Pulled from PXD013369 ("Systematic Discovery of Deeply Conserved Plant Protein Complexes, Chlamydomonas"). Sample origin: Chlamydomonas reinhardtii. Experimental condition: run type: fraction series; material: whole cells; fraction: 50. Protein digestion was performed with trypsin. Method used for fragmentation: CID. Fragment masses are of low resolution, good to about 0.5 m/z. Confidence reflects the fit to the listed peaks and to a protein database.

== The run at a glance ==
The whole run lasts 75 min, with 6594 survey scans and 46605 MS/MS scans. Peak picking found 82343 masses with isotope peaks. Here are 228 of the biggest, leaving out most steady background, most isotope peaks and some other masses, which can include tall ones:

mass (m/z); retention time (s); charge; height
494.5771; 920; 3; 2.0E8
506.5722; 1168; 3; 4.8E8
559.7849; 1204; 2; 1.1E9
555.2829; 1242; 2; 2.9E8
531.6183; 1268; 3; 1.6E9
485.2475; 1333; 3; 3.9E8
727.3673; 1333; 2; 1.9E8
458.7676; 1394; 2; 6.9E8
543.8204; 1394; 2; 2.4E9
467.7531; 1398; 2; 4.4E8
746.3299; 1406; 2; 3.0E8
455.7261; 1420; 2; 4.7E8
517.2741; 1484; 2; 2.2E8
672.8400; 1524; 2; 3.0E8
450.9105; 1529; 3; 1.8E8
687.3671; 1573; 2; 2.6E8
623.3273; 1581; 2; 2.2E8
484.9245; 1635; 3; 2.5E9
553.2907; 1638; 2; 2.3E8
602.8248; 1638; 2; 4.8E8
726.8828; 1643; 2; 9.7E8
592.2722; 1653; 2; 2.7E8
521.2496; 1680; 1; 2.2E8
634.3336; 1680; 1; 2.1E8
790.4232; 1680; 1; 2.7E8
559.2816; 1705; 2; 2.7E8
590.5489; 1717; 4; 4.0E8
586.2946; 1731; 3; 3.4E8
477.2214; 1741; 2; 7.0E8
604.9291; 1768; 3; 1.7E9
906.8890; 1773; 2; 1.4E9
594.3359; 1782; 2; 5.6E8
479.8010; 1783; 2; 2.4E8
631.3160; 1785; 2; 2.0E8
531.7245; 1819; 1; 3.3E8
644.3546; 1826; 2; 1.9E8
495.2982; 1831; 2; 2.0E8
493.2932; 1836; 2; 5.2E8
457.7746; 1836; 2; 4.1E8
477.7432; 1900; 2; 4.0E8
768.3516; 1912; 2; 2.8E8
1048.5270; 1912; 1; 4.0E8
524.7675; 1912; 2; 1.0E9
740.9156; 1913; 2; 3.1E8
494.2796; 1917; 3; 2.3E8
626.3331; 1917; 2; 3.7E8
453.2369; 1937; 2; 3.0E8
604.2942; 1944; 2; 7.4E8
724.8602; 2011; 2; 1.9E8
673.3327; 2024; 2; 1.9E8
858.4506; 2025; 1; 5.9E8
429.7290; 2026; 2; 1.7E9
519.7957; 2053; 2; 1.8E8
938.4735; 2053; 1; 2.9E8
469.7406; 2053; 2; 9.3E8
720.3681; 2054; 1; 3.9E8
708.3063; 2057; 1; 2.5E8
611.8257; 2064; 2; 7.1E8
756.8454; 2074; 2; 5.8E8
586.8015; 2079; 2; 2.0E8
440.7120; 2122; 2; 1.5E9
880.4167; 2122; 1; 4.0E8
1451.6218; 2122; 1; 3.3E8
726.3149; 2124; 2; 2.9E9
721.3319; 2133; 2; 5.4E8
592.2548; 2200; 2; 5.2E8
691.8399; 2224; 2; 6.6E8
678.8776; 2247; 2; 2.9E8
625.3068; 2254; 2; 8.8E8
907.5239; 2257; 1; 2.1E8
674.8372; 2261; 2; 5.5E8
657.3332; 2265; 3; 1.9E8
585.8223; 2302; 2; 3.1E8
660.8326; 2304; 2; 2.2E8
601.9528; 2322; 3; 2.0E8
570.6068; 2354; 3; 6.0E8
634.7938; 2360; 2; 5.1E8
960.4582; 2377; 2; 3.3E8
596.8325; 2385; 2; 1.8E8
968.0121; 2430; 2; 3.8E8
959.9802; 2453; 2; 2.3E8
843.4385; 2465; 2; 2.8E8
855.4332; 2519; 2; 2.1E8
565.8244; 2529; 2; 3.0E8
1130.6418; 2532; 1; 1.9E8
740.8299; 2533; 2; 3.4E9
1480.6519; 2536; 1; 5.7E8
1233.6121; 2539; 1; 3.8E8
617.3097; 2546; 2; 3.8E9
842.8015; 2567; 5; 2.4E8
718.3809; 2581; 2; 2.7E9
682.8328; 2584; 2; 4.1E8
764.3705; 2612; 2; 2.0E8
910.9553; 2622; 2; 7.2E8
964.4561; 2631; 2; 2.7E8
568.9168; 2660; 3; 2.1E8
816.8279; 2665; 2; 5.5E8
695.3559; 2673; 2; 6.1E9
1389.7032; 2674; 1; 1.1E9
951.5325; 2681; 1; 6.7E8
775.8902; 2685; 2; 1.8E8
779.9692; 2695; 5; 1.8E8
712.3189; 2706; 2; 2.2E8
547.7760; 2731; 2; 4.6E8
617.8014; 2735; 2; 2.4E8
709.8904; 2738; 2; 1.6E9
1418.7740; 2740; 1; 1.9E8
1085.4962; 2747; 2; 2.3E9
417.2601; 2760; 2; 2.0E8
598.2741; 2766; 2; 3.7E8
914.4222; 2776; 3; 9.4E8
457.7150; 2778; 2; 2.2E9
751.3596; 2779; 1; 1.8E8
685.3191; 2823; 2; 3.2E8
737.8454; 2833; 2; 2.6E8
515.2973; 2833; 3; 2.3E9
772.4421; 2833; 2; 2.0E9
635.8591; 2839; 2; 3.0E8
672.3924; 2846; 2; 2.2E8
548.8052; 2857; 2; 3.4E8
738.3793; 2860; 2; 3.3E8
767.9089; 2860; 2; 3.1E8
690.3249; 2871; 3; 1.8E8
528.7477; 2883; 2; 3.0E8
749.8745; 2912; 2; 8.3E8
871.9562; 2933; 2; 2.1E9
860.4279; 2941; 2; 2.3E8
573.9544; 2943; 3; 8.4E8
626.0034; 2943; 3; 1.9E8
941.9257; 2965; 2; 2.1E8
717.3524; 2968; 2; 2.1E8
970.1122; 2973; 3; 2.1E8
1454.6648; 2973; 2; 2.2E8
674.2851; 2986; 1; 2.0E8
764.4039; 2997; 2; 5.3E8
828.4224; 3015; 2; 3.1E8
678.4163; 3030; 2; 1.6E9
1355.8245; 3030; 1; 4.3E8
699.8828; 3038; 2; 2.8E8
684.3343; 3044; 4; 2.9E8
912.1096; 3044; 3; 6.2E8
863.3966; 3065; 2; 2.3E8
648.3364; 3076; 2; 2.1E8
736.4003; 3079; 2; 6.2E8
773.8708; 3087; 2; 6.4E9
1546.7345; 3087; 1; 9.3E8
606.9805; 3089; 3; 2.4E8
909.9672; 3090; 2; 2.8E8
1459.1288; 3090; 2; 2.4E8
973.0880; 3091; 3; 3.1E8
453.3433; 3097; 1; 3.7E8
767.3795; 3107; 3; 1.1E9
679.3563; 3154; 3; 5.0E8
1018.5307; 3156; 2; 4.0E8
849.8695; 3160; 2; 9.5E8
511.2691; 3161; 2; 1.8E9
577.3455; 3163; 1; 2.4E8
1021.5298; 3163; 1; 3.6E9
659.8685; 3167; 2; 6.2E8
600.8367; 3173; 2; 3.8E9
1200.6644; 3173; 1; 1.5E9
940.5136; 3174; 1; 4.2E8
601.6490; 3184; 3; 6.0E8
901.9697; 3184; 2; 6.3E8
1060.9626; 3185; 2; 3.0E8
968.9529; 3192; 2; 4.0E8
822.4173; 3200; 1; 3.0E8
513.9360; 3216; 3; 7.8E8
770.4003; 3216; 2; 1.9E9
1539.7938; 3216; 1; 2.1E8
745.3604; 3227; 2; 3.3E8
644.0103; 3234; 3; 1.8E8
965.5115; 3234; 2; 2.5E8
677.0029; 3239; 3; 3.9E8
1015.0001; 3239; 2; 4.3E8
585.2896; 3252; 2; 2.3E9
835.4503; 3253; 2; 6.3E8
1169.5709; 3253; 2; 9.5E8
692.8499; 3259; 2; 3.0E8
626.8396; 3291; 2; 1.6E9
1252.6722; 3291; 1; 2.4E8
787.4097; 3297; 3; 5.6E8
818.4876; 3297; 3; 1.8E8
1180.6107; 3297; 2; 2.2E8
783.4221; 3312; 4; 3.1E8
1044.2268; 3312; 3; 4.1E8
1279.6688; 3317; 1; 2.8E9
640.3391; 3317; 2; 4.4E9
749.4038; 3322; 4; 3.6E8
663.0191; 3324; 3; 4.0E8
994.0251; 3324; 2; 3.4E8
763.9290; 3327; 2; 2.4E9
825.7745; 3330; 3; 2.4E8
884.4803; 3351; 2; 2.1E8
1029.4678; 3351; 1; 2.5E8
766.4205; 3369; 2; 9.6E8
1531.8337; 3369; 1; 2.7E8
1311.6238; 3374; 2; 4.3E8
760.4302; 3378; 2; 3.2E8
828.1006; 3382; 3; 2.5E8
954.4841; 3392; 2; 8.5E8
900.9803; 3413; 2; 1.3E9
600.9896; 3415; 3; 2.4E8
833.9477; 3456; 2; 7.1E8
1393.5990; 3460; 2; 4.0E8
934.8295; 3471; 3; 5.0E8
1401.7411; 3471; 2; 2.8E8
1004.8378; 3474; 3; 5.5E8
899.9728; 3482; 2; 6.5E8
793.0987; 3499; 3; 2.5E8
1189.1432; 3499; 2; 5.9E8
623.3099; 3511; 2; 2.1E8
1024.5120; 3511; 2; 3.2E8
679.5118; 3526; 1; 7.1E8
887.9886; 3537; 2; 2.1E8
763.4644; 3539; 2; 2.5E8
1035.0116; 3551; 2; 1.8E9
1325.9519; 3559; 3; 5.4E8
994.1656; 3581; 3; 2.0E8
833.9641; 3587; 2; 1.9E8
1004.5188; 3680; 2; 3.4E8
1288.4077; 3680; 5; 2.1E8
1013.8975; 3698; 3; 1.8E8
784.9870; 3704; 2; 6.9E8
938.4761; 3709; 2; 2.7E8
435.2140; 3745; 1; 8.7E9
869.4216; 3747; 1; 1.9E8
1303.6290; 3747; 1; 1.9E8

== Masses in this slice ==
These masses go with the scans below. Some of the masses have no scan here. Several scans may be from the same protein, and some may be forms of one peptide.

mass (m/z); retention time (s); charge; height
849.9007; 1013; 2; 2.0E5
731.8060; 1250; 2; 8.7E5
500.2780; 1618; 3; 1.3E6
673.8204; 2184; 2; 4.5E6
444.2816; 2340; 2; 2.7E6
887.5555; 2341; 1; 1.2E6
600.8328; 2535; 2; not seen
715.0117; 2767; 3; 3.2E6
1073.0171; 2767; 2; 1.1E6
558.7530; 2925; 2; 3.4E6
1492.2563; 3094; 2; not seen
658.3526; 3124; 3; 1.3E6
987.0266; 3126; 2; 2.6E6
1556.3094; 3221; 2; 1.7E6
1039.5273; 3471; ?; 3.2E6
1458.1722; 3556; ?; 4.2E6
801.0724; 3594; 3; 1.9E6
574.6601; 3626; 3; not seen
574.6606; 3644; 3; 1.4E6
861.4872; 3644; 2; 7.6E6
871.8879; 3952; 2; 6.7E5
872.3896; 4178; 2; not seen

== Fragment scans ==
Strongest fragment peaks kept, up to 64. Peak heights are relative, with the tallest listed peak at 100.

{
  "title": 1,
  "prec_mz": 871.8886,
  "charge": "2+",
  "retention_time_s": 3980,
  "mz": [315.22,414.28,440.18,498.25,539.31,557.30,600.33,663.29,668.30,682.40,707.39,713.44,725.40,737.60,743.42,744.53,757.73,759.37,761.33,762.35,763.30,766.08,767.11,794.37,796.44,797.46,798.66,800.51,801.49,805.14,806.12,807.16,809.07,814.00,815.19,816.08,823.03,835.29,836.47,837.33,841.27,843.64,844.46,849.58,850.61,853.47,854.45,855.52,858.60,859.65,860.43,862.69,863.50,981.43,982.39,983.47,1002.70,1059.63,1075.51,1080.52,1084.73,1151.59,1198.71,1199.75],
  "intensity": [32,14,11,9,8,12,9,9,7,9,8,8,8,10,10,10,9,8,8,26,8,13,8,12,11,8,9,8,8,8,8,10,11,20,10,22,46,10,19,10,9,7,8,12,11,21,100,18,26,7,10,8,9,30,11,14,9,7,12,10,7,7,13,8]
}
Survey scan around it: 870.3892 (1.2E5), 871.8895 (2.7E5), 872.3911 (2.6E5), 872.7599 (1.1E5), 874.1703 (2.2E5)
Putative peptide: EAYDIAVNAGATFSGC(+57.02)P
Estimated probability: 90%
Source protein: FAS1 domain-containing protein (CHLRE_09g394200v5, A0A2K3DDA0)
Assigned peaks: {"668.30": "y6", "796.44": "y8", "981.43": "y10", "1080.52": "y11", "1151.59": "y12", "663.29": "b6", "762.35": "b7", "1075.51": "b11", "315.22": "y3-H2O", "763.30": "b7 M+1", "982.39": "y10 M+1"}

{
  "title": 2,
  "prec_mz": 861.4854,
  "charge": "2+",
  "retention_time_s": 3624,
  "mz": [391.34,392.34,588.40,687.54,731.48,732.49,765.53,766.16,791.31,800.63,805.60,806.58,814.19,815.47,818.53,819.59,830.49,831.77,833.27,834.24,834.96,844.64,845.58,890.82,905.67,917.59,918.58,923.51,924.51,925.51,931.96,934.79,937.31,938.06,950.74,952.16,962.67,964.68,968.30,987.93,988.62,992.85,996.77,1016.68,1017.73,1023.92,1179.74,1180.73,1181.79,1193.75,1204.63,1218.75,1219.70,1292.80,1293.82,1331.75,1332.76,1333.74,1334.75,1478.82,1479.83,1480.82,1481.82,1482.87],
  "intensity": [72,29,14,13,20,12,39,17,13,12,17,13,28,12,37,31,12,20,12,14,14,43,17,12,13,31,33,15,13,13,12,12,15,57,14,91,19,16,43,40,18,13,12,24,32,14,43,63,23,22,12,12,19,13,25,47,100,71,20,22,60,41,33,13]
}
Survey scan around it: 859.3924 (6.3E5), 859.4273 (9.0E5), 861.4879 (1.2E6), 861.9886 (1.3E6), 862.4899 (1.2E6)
Putative peptide: LQGMIYVVSQVLFPK
Estimated probability: 99%
Source protein: FAS1 domain-containing protein (CHLRE_09g394200v5, A0A2K3DDA0)
Assigned peaks: {"391.34": "y3", "731.48": "y6", "818.53": "y7", "917.59": "y8", "1016.68": "y9", "1179.74": "y10", "1292.80": "y11", "1480.82": "y13", "1218.75": "b11", "1331.75": "b12", "1478.82": "b13", "732.49": "y6 M+1", "1481.82": "y13 M+1"}

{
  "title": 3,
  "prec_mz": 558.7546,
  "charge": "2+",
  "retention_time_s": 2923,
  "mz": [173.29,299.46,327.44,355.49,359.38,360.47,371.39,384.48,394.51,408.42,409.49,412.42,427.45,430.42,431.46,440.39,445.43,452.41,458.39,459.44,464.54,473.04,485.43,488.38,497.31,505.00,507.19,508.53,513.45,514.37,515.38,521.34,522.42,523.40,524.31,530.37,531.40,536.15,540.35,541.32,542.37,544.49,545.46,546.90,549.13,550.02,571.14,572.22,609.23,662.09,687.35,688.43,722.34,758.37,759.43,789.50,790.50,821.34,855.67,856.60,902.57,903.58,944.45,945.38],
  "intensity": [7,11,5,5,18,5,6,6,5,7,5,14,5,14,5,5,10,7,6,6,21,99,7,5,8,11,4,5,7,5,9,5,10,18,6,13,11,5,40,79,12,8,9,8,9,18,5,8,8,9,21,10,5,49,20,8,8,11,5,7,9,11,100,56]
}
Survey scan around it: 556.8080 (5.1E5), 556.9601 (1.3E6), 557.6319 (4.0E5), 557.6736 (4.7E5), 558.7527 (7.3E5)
Putative peptide: TAWADYFDK
Estimated probability: 99%
Source protein: CP-type G domain-containing protein (CHLRE_16g680944v5, A0A2K3CU15)
Assigned peaks: {"572.22": "y4", "687.35": "y5", "758.37": "y6", "944.45": "y7", "473.04": "y7++", "550.02": "precursor-H2O++", "688.43": "y5 M+1", "759.43": "y6 M+1", "945.38": "y7 M+1"}

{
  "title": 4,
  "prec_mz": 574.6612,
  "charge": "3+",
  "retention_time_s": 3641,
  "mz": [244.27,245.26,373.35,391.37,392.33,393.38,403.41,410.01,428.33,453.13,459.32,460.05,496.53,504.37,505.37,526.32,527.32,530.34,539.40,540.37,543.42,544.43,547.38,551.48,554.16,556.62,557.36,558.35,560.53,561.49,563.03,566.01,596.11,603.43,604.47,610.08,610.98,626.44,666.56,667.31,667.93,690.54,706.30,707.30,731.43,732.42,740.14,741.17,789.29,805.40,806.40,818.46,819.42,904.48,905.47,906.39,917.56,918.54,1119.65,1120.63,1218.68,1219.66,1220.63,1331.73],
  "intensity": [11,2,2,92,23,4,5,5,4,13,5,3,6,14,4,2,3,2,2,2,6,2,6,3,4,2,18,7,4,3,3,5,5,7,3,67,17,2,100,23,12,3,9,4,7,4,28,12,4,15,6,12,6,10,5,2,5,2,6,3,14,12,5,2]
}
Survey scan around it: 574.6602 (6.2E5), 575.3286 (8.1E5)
The same neutral mass as scan 2, at another charge and at about the same time. Shared peaks include scan 2's b11, b12, y3, y6, y7 and y8.
Putative peptide: LQGMIYVVSQVLFPK
Estimated probability: 99%
Source protein: FAS1 domain-containing protein (CHLRE_09g394200v5, A0A2K3DDA0)
Assigned peaks: {"244.27": "y2", "391.37": "y3", "504.37": "y4", "603.43": "y5", "731.43": "y6", "818.46": "y7", "917.56": "y8", "459.32": "y8++", "543.42": "b5", "706.30": "b6", "805.40": "b7", "403.41": "b7++", "904.48": "b8", "453.13": "b8++", "1119.65": "b10", "560.53": "b10++", "1218.68": "b11", "610.08": "b11++", "1331.73": "b12", "666.56": "b12++", "740.14": "b13++", "551.48": "b10-H2O++", "392.33": "y3 M+1", "505.37": "y4 M+1", "544.43": "b5 M+1", "604.47": "y5 M+1", "707.30": "b6 M+1", "732.42": "y6 M+1", "806.40": "b7 M+1", "819.42": "y7 M+1", "905.47": "b8 M+1", "918.54": "y8 M+1", "1120.63": "b10 M+1", "1219.66": "b11 M+1"}

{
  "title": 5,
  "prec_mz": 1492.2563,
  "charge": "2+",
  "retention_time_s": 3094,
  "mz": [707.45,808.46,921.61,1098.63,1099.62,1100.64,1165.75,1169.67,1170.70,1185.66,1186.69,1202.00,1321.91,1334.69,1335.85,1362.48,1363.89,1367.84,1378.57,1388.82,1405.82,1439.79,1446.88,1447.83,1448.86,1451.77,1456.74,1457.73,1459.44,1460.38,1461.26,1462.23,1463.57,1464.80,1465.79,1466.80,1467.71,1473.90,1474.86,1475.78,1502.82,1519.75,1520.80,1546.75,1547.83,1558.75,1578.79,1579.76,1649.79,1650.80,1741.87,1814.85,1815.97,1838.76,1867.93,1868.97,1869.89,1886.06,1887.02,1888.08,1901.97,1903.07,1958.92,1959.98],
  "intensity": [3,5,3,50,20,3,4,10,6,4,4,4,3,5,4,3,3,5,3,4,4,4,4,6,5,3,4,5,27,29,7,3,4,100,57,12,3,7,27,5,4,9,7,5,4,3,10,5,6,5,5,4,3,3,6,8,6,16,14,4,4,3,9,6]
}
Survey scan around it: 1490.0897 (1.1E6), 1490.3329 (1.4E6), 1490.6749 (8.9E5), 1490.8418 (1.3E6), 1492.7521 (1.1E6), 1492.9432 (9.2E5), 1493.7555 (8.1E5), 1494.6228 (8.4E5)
Putative peptide: AQILANTILSGC(+57.02)YNPPTAPGSQNVGNAVR
Estimated probability: 90%
Source protein: FAS1 domain-containing protein (CHLRE_09g394200v5, A0A2K3DDA0)
Assigned peaks: {"1098.63": "y11", "1169.67": "y12", "1367.84": "y14", "1464.80": "y15", "1578.79": "y16", "1741.87": "y17", "1901.97": "y18", "1958.92": "y19", "1456.74": "y28++", "1405.82": "b13", "1519.75": "b14", "1814.85": "b17", "1886.06": "b18", "1446.88": "y15-H2O", "808.46": "b8-NH3", "921.61": "b9-NH3", "1388.82": "b13-NH3", "1502.82": "b14-NH3", "1867.93": "b18-H2O", "1868.97": "b18-NH3", "1099.62": "y11 M+1", "1170.70": "y12 M+1", "1465.79": "y15 M+1", "1520.80": "b14 M+1", "1579.76": "y16 M+1", "1815.97": "b17 M+1", "1869.89": "b18-NH3 M+1", "1887.02": "b18 M+1", "1903.07": "y18 M+1", "1959.98": "y19 M+1"}

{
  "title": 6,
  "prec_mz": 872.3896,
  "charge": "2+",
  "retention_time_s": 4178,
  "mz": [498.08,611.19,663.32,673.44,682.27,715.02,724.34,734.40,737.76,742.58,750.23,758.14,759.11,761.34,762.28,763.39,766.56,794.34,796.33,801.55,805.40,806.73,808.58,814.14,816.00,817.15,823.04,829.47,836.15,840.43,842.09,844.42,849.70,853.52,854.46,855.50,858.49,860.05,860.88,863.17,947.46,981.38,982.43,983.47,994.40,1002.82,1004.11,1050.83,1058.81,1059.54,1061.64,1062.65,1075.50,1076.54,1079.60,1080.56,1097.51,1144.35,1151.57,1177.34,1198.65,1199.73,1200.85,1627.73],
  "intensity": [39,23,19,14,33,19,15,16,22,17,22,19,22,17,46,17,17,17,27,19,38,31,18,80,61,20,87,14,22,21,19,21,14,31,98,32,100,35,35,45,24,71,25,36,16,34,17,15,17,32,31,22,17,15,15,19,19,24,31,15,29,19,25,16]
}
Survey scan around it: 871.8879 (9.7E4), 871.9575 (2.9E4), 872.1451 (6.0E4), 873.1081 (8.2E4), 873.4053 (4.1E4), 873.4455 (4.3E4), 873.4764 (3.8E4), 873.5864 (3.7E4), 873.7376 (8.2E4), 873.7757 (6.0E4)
Putative peptide: EAYDIAVNAGATFSGC(+57.02)P picked at isotope +1
Estimated probability: 90%
Source protein: FAS1 domain-containing protein (CHLRE_09g394200v5, A0A2K3DDA0)
Assigned peaks: {"796.33": "y8", "981.38": "y10", "1080.56": "y11", "1151.57": "y12", "663.32": "b6", "762.28": "b7", "947.46": "b9", "1075.50": "b11", "1627.73": "b16", "734.40": "a7", "863.17": "precursor-H2O++", "763.39": "b7 M+1", "982.43": "y10 M+1"}

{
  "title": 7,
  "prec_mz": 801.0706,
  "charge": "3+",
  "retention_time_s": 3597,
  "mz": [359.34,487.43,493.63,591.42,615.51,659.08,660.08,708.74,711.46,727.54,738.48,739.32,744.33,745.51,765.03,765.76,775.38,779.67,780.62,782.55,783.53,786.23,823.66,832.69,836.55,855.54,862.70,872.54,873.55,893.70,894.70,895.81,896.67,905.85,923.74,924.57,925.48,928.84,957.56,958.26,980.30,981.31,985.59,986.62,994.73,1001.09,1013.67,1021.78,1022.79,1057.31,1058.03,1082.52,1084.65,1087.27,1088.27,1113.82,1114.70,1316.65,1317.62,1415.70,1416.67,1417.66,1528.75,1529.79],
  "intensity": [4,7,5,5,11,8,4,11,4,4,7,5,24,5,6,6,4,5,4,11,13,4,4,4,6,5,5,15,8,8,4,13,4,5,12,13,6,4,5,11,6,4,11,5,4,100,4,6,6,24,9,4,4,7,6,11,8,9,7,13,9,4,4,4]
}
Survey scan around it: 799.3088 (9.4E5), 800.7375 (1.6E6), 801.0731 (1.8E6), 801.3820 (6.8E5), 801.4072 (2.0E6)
Putative peptide: AGVEYAFWSAYAVIQEQQALR picked at isotope +1
Estimated probability: 98%
Source protein: CP-type G domain-containing protein (CHLRE_16g680944v5, A0A2K3CU15)
Assigned peaks: {"359.34": "y3", "487.43": "y4", "615.51": "y5", "744.33": "y6", "872.54": "y7", "985.59": "y8", "1084.65": "y9", "1087.27": "y18++", "591.42": "b6", "738.48": "b7", "924.57": "b8", "1082.52": "b10", "1316.65": "b12", "659.08": "b12++", "1415.70": "b13", "708.74": "b13++", "1528.75": "b14", "765.03": "b14++", "893.70": "b16++", "957.56": "b17++", "1021.78": "b18++", "1057.31": "b19++", "1113.82": "b20++", "855.54": "y7-NH3", "745.51": "y6 M+1", "873.55": "y7 M+1", "925.48": "b8 M+1", "986.62": "y8 M+1", "1317.62": "b12 M+1", "1416.67": "b13 M+1", "1529.79": "b14 M+1"}

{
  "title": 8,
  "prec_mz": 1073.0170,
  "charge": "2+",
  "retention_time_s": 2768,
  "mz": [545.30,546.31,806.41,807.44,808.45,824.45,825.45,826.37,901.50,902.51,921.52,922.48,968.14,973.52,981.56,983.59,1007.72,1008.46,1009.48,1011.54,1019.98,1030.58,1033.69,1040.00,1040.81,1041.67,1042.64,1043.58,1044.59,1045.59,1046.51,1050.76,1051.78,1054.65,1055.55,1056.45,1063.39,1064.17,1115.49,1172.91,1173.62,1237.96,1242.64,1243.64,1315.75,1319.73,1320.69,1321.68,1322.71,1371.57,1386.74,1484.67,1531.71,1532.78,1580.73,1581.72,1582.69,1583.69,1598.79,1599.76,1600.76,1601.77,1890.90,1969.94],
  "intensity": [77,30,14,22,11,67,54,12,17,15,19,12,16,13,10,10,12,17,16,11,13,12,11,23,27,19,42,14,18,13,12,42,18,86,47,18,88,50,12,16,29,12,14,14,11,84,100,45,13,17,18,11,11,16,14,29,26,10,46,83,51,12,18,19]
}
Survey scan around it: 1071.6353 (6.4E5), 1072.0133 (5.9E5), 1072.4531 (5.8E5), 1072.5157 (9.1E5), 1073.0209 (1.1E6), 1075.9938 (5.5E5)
Putative peptide: RPAWTPDMSAEQLDLQER picked at isotope +2
Estimated probability: 75%
Alternative assignments: RPAWTPDMSAEQ(+0.98)LDLQER picked at isotope +1 [15%]
Either deamidation, or the instrument picked a heavier isotope.
Source protein: CP-type G domain-containing protein (CHLRE_16g680944v5, A0A2K3CU15)
Assigned peaks, assuming the first: {"545.30": "y4", "901.50": "y7", "1030.58": "y8", "1319.73": "y11", "1531.71": "y13", "824.45": "b7", "1042.64": "b9", "1242.64": "b11", "1598.79": "b14", "1969.94": "y17-NH3", "806.41": "b7-H2O", "807.44": "b7-NH3", "1580.73": "b14-H2O", "1581.72": "b14-NH3", "1063.39": "precursor-H2O++", "546.31": "y4 M+1", "808.45": "b7-NH3 M+1", "1043.58": "b9 M+1", "1243.64": "b11 M+1", "1582.69": "b14-NH3 M+1"}

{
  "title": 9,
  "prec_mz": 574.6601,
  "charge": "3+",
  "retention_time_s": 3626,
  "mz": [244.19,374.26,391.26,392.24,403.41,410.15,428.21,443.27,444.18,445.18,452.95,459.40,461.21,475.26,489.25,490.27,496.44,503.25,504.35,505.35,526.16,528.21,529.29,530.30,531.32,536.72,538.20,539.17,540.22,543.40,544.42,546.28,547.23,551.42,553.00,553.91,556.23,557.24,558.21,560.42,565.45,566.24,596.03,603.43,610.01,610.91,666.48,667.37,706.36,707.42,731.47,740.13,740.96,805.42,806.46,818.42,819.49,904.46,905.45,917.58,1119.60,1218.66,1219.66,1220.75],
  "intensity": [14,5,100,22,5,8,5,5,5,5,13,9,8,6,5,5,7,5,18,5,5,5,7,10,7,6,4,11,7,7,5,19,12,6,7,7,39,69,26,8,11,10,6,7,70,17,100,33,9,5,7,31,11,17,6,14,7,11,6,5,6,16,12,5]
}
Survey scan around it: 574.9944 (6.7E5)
The same neutral mass as scan 2, at another charge and at about the same time. Recurring here: scan 2's b11, y3, y6, y7 and y8.
Putative peptide: LQGMIYVVSQVLFPK
Estimated probability: 99%
Source protein: FAS1 domain-containing protein (CHLRE_09g394200v5, A0A2K3DDA0)
Assigned peaks: {"244.19": "y2", "391.26": "y3", "504.35": "y4", "603.43": "y5", "731.47": "y6", "818.42": "y7", "410.15": "y7++", "917.58": "y8", "459.40": "y8++", "543.40": "b5", "706.36": "b6", "805.42": "b7", "403.41": "b7++", "904.46": "b8", "452.95": "b8++", "496.44": "b9++", "1119.60": "b10", "560.42": "b10++", "1218.66": "b11", "610.01": "b11++", "666.48": "b12++", "740.13": "b13++", "374.26": "y3-NH3", "551.42": "b10-H2O++", "392.24": "y3 M+1", "505.35": "y4 M+1", "707.42": "b6 M+1", "806.46": "b7 M+1", "819.49": "y7 M+1", "905.45": "b8 M+1", "1219.66": "b11 M+1"}

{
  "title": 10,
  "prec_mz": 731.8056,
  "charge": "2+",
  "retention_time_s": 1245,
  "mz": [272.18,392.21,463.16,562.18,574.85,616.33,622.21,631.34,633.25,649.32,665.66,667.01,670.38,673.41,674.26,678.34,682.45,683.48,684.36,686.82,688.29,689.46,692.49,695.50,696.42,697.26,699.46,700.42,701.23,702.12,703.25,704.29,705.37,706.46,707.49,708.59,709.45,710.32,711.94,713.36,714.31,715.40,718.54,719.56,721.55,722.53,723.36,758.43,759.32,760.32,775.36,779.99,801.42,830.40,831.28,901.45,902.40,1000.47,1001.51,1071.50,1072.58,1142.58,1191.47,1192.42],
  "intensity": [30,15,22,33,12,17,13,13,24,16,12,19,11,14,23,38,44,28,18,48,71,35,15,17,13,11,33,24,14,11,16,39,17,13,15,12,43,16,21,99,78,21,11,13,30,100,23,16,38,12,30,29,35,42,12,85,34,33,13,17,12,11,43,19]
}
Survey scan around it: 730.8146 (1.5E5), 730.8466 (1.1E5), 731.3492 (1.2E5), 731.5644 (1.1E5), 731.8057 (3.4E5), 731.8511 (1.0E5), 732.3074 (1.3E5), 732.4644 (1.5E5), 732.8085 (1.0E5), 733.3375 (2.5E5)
Putative peptide: C(+57.02)C(+57.02)AAVAAAGEDDPR
Estimated probability: 99%
Source protein: CP-type G domain-containing protein (CHLRE_16g680944v5, A0A2K3CU15)
Assigned peaks: {"272.18": "y2", "631.34": "y5", "688.29": "y6", "759.32": "y7", "830.40": "y8", "901.45": "y9", "1000.47": "y10", "1071.50": "y11", "1142.58": "y12", "392.21": "b3", "463.16": "b4", "562.18": "b5", "633.25": "b6", "704.29": "b7", "775.36": "b8", "1191.47": "b12", "722.53": "precursor-H2O++", "689.46": "y6 M+1", "705.37": "b7 M+1", "760.32": "y7 M+1", "831.28": "y8 M+1", "902.40": "y9 M+1", "1001.51": "y10 M+1", "1072.58": "y11 M+1", "1192.42": "b12 M+1"}

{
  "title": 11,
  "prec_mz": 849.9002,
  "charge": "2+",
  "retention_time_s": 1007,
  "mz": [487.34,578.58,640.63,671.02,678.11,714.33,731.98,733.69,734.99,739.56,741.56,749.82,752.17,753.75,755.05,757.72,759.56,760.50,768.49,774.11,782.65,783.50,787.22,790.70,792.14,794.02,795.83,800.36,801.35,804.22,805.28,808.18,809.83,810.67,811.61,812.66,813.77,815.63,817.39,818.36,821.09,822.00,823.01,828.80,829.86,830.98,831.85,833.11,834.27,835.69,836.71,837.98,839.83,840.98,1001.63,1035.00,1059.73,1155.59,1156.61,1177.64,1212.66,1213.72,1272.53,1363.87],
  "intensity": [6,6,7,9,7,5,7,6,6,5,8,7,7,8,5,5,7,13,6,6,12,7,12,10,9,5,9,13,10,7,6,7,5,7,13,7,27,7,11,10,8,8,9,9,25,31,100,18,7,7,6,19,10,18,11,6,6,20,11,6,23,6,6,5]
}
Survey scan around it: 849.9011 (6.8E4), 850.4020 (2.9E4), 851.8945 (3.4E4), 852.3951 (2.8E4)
Putative peptide: EAASGAGPGPGSSGAATEPK
Estimated probability: 90%
Source protein: CP-type G domain-containing protein (CHLRE_16g680944v5, A0A2K3CU15)
Assigned peaks: {"760.50": "y8", "1001.63": "y11", "1155.59": "y13", "578.58": "y13++", "1212.66": "y14", "671.02": "y16++", "487.34": "b6", "840.98": "precursor-H2O++", "1156.61": "y13 M+1", "1213.72": "y14 M+1"}

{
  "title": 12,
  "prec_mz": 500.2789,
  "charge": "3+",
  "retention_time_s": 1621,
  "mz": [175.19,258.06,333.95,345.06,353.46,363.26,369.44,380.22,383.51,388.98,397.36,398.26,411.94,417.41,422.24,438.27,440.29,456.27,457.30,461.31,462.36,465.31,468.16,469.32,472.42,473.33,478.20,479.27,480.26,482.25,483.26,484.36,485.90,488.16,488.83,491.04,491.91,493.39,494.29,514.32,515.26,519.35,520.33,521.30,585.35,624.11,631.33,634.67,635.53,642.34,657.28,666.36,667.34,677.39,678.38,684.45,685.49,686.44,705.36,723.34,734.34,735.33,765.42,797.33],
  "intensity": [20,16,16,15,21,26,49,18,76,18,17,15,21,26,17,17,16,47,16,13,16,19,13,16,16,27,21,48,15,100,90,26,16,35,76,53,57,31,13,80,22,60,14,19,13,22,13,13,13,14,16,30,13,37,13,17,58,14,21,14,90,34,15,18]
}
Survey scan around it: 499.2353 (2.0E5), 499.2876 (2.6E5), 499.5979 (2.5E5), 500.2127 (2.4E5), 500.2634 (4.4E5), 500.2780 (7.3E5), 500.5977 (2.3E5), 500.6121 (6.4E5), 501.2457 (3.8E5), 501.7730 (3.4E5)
Putative peptide: KHMVGLVGYPNVGK
Estimated probability: 99%
Source protein: CP-type G domain-containing protein (CHLRE_16g680944v5, A0A2K3CU15)
Assigned peaks: {"514.32": "y5", "677.39": "y6", "734.34": "y7", "666.36": "b6", "333.95": "b6++", "765.42": "b7", "383.51": "b7++", "411.94": "b8++", "493.39": "b9++", "380.22": "b3-NH3", "479.27": "b4-NH3", "417.41": "y8++ or y4", "480.26": "b4-NH3 M+1", "515.26": "y5 M+1", "667.34": "b6 M+1", "678.38": "y6 M+1", "735.33": "y7 M+1"}

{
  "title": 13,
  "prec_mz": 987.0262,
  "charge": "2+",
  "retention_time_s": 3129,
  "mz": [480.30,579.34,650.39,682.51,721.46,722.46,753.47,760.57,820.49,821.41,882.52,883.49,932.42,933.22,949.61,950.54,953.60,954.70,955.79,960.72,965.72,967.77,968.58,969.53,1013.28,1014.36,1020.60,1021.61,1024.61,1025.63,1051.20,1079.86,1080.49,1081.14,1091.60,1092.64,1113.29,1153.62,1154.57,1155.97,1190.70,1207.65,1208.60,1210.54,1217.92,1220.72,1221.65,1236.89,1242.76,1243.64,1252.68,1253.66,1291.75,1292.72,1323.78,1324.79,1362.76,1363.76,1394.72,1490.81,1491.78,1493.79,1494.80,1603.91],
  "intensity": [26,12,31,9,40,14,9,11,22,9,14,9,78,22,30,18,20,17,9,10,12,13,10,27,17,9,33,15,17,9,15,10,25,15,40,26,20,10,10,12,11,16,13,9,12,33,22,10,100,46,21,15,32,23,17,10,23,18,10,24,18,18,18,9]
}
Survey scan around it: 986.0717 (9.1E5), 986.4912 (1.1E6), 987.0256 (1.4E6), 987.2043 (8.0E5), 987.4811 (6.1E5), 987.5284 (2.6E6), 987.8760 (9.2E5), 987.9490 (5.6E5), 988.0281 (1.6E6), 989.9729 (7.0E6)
Putative peptide: LQQIQAAEAAEVAAVYAAR
Estimated probability: 99%
Source protein: CP-type G domain-containing protein (CHLRE_16g680944v5, A0A2K3CU15)
Assigned peaks: {"480.30": "y4", "579.34": "y5", "650.39": "y6", "721.46": "y7", "820.49": "y8", "949.61": "y9", "1020.60": "y10", "1091.60": "y11", "1220.72": "y12", "1291.75": "y13", "1362.76": "y14", "1490.81": "y15", "1603.91": "y16", "682.51": "b6", "753.47": "b7", "882.52": "b8", "953.60": "b9", "1024.61": "b10", "1153.62": "b11", "1252.68": "b12", "1323.78": "b13", "1394.72": "b14", "1493.79": "b15", "722.46": "y7 M+1", "821.41": "y8 M+1", "883.49": "b8 M+1", "950.54": "y9 M+1", "1021.61": "y10 M+1", "1025.63": "b10 M+1", "1092.64": "y11 M+1", "1221.65": "y12 M+1", "1253.66": "b12 M+1", "1292.72": "y13 M+1", "1324.79": "b13 M+1", "1363.76": "y14 M+1", "1491.78": "y15 M+1", "1494.80": "b15 M+1"}

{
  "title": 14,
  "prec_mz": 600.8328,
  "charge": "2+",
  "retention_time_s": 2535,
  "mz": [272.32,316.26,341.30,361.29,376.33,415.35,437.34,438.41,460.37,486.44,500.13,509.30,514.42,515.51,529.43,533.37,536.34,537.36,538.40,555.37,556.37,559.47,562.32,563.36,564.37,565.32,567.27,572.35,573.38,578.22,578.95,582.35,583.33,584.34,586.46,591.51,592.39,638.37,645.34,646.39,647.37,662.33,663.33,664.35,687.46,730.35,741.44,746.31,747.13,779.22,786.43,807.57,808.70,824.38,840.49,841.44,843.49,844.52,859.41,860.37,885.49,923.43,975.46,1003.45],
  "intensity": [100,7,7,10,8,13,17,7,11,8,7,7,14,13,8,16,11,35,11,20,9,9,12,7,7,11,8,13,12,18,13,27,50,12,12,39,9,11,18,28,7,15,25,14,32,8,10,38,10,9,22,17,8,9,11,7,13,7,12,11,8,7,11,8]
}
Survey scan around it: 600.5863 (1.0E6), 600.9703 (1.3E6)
Putative peptide: SDIVVQVVDAR
Estimated probability: 99%
Source protein: CP-type G domain-containing protein (CHLRE_16g680944v5, A0A2K3CU15)
Assigned peaks: {"361.29": "y3", "460.37": "y4", "559.47": "y5", "687.46": "y6", "786.43": "y7", "885.49": "y8", "500.13": "y9++", "316.26": "b3", "415.35": "b4", "514.42": "b5", "741.44": "b7", "840.49": "b8", "591.51": "precursor-H2O++", "841.44": "b8 M+1"}

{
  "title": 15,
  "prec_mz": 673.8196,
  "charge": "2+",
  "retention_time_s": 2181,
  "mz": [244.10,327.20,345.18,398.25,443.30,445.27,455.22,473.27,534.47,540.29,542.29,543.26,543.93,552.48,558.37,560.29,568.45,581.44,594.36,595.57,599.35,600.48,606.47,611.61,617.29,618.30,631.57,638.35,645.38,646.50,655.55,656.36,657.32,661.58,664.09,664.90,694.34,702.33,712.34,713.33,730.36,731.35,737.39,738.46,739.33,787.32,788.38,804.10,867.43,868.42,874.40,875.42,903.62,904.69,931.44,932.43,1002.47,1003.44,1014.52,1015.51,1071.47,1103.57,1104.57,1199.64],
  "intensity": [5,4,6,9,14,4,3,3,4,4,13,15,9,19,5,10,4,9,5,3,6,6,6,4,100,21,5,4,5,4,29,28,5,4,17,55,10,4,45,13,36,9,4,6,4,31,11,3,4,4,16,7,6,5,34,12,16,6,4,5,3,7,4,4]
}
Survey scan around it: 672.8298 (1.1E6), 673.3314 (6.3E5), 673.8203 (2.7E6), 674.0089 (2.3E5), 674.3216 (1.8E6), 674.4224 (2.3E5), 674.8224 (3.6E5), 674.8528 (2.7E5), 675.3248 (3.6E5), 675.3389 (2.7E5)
Putative peptide: GWTAGSGLPDETR
Estimated probability: 99%
Source protein: CP-type G domain-containing protein (CHLRE_16g680944v5, A0A2K3CU15)
Assigned peaks: {"730.36": "y6", "787.32": "y7", "874.40": "y8", "931.44": "y9", "1002.47": "y10", "1103.57": "y11", "552.48": "y11++", "645.38": "y12++", "244.10": "b2", "345.18": "b3", "473.27": "b5", "560.29": "b6", "1071.47": "b11", "327.20": "b3-H2O", "398.25": "b4-H2O", "455.22": "b5-H2O", "542.29": "b6-H2O", "712.34": "b8-H2O", "445.27": "a5", "702.33": "a8", "543.26": "y11-H2O++ or b6-NH3", "617.29": "y5 or b7", "664.90": "precursor-H2O++", "731.35": "y6 M+1", "788.38": "y7 M+1", "875.42": "y8 M+1", "932.43": "y9 M+1", "1003.44": "y10 M+1", "1104.57": "y11 M+1"}

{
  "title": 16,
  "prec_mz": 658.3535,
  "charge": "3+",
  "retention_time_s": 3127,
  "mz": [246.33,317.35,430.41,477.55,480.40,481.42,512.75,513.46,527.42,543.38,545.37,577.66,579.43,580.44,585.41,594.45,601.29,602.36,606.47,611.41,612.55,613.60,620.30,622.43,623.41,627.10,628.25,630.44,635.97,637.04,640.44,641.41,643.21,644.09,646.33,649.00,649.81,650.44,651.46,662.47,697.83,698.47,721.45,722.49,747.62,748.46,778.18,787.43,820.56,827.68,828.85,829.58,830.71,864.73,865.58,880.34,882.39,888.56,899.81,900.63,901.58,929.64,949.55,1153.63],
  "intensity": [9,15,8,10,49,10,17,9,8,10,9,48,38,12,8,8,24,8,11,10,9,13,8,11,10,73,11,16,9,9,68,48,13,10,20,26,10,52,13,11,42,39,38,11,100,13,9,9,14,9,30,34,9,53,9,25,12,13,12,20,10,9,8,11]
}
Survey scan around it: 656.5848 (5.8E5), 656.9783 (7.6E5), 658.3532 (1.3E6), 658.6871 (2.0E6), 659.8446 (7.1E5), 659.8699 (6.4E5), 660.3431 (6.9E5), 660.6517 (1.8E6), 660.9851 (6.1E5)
Same neutral mass as scan 13, at another charge and at about the same time. Shared peaks include scan 13's b11, y4, y5, y6, y7, y8 and y9.
Putative peptide: LQQIQAAEAAEVAAVYAAR
Estimated probability: 99%
Source protein: CP-type G domain-containing protein (CHLRE_16g680944v5, A0A2K3CU15)
Assigned peaks: {"246.33": "y2", "317.35": "y3", "480.40": "y4", "579.43": "y5", "650.44": "y6", "721.45": "y7", "820.56": "y8", "949.55": "y9", "646.33": "y13++", "611.41": "b5", "477.55": "b9++", "1153.63": "b11", "577.66": "b11++", "627.10": "b12++", "662.47": "b13++", "697.83": "b14++", "747.62": "b15++", "864.73": "b17++", "594.45": "b5-NH3", "481.42": "y4 M+1", "580.44": "y5 M+1", "651.46": "y6 M+1", "722.49": "y7 M+1"}

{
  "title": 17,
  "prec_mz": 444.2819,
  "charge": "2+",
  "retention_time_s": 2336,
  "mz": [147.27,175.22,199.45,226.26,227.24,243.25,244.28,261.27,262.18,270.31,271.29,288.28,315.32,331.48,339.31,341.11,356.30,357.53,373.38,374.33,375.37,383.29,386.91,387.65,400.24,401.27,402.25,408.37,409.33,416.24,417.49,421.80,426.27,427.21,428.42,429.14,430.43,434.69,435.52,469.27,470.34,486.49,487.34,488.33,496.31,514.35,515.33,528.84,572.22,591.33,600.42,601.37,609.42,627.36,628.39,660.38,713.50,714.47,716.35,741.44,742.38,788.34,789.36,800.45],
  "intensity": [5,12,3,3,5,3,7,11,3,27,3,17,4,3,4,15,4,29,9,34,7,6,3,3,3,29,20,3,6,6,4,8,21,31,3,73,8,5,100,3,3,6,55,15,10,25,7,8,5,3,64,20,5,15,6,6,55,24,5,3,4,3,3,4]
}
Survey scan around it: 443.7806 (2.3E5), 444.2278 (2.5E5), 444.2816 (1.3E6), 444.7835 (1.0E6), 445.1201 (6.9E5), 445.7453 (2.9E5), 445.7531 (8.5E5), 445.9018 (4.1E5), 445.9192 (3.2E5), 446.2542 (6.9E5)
Putative peptide: SSLLLLNK
Estimated probability: 99%
Source protein: CP-type G domain-containing protein (CHLRE_16g680944v5, A0A2K3CU15)
Assigned peaks: {"261.27": "y2", "374.33": "y3", "487.34": "y4", "600.42": "y5", "713.50": "y6", "357.53": "y6++", "800.45": "y7", "175.22": "b2", "288.28": "b3", "401.27": "b4", "514.35": "b5", "627.36": "b6", "741.44": "b7", "243.25": "y2-H2O", "356.30": "y3-H2O", "270.31": "b3-H2O", "383.29": "b4-H2O", "496.31": "b5-H2O", "609.42": "b6-H2O", "435.52": "precursor-H2O++", "375.37": "y3 M+1", "488.33": "y4 M+1", "515.33": "b5 M+1", "601.37": "y5 M+1", "628.39": "b6 M+1", "714.47": "y6 M+1"}

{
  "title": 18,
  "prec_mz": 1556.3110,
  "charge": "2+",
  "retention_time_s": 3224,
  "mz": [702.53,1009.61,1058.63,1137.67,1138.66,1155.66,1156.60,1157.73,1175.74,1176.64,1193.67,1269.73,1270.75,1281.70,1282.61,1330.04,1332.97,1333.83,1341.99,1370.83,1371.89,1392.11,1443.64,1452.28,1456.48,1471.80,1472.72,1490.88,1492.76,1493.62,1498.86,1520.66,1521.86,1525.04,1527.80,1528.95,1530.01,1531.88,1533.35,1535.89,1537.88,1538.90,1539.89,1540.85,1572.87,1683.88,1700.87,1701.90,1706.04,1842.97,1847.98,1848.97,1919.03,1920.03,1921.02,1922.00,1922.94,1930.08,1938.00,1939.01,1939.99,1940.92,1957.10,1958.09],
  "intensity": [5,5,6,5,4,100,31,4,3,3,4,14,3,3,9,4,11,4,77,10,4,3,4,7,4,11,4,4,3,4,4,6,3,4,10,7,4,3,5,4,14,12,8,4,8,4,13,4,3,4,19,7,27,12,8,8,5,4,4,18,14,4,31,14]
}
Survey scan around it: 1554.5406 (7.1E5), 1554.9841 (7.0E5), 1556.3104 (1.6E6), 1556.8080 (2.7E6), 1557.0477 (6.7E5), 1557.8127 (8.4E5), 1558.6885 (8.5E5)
Putative peptide: LNTTPPVNAATLAFQTTTNPPC(+57.02)VGIASNIK
Estimated probability: 90%
Source protein: FAS1 domain-containing protein (CHLRE_09g394200v5, A0A2K3DDA0)
Assigned peaks: {"702.53": "y7", "1058.63": "y10", "1155.66": "y11", "1269.73": "y12", "1370.83": "y13", "1471.80": "y14", "1572.87": "y15", "1700.87": "y16", "1847.98": "y17", "1919.03": "y18", "1341.99": "y26++", "1193.67": "b12", "1539.89": "b15", "1842.97": "b18", "1957.10": "b19", "1137.67": "y11-H2O", "1683.88": "y16-NH3", "1332.97": "y26-H2O++", "1175.74": "b12-H2O", "1176.64": "b12-NH3", "1939.01": "b19-H2O", "1156.60": "y11 M+1", "1270.75": "y12 M+1", "1371.89": "y13 M+1", "1472.72": "y14 M+1", "1540.85": "b15 M+1", "1701.90": "y16 M+1", "1848.97": "y17 M+1", "1920.03": "y18 M+1", "1958.09": "b19 M+1"}

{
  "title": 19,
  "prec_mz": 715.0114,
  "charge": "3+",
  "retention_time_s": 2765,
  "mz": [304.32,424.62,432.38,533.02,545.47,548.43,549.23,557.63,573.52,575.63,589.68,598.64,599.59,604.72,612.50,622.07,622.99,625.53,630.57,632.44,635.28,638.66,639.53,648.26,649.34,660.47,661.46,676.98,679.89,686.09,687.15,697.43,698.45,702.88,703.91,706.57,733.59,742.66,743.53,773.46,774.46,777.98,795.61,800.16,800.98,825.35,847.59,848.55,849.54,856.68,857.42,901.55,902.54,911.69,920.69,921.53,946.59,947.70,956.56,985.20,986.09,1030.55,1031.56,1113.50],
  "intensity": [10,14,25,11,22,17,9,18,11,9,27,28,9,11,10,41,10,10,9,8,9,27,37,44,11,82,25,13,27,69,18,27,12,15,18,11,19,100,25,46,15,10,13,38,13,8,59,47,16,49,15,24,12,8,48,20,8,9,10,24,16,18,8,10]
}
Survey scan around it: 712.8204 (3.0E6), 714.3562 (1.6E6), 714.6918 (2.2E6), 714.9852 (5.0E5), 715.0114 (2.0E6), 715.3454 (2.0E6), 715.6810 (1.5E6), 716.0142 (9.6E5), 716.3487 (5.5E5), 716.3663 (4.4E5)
Putative peptide: RPAWTPDMSAEQLDLQER
Estimated probability: 99%
Source protein: CP-type G domain-containing protein (CHLRE_16g680944v5, A0A2K3CU15)
Assigned peaks: {"304.32": "y2", "432.38": "y3", "545.47": "y4", "660.47": "y5", "773.46": "y6", "901.55": "y7", "1030.55": "y8", "612.50": "b5", "557.63": "b10++", "622.07": "b11++", "686.09": "b12++", "742.66": "b13++", "800.16": "b14++", "856.68": "b15++", "920.69": "b16++", "733.59": "b13-H2O++", "847.59": "b15-H2O++", "911.69": "b16-H2O++", "985.20": "b17++ or y17-H2O++", "661.46": "y5 M+1", "774.46": "y6 M+1", "902.54": "y7 M+1", "1031.56": "y8 M+1"}

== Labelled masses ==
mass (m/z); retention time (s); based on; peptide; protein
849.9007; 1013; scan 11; EAASGAGPGPGSSGAATEPK; CP-type G domain-containing protein (A0A2K3CU15)
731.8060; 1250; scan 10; C(+57.02)C(+57.02)AAVAAAGEDDPR; CP-type G domain-containing protein (A0A2K3CU15)
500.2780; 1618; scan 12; KHMVGLVGYPNVGK; CP-type G domain-containing protein (A0A2K3CU15)
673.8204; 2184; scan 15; GWTAGSGLPDETR; CP-type G domain-containing protein (A0A2K3CU15)
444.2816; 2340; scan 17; SSLLLLNK; CP-type G domain-containing protein (A0A2K3CU15)
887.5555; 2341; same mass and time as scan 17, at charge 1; SSLLLLNK; CP-type G domain-containing protein (A0A2K3CU15)
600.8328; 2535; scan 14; SDIVVQVVDAR; CP-type G domain-containing protein (A0A2K3CU15)
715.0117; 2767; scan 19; RPAWTPDMSAEQLDLQER; CP-type G domain-containing protein (A0A2K3CU15)
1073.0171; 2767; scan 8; RPAWTPDMSAEQLDLQER picked at isotope +2 (uncertain); CP-type G domain-containing protein (A0A2K3CU15)
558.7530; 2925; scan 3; TAWADYFDK; CP-type G domain-containing protein (A0A2K3CU15)
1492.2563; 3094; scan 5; AQILANTILSGC(+57.02)YNPPTAPGSQNVGNAVR; FAS1 domain-containing protein (A0A2K3DDA0)
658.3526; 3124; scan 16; LQQIQAAEAAEVAAVYAAR; CP-type G domain-containing protein (A0A2K3CU15)
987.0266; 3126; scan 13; LQQIQAAEAAEVAAVYAAR; CP-type G domain-containing protein (A0A2K3CU15)
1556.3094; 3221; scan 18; LNTTPPVNAATLAFQTTTNPPC(+57.02)VGIASNIK; FAS1 domain-containing protein (A0A2K3DDA0)
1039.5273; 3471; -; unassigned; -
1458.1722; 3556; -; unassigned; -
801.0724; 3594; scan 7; AGVEYAFWSAYAVIQEQQALR picked at isotope +1; CP-type G domain-containing protein (A0A2K3CU15)
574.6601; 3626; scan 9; LQGMIYVVSQVLFPK; FAS1 domain-containing protein (A0A2K3DDA0)
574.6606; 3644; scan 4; LQGMIYVVSQVLFPK; FAS1 domain-containing protein (A0A2K3DDA0)
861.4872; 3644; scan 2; LQGMIYVVSQVLFPK; FAS1 domain-containing protein (A0A2K3DDA0)
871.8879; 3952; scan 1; EAYDIAVNAGATFSGC(+57.02)P; FAS1 domain-containing protein (A0A2K3DDA0)
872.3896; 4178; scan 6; EAYDIAVNAGATFSGC(+57.02)P picked at isotope +1; FAS1 domain-containing protein (A0A2K3DDA0)

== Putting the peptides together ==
- Scans 1, 2, 4, 5, 6, 9 and 18: 4 peptides of FAS1 domain-containing protein (CHLRE_09g394200v5, A0A2K3DDA0). These scans cover residues 680-708, 1422-1451 and 1465-1496 of its 1496 residues.
- Scans 3, 7, 8, 10, 11, 12, 13, 14, 15, 16, 17 and 19: 10 peptides of CP-type G domain-containing protein (CHLRE_16g680944v5, A0A2K3CU15). These scans cover residues 116-133, 174-184, 206-213, 223-252, 268-286, 288-307, 332-345, 352-365 and 484-496 of its 684 residues.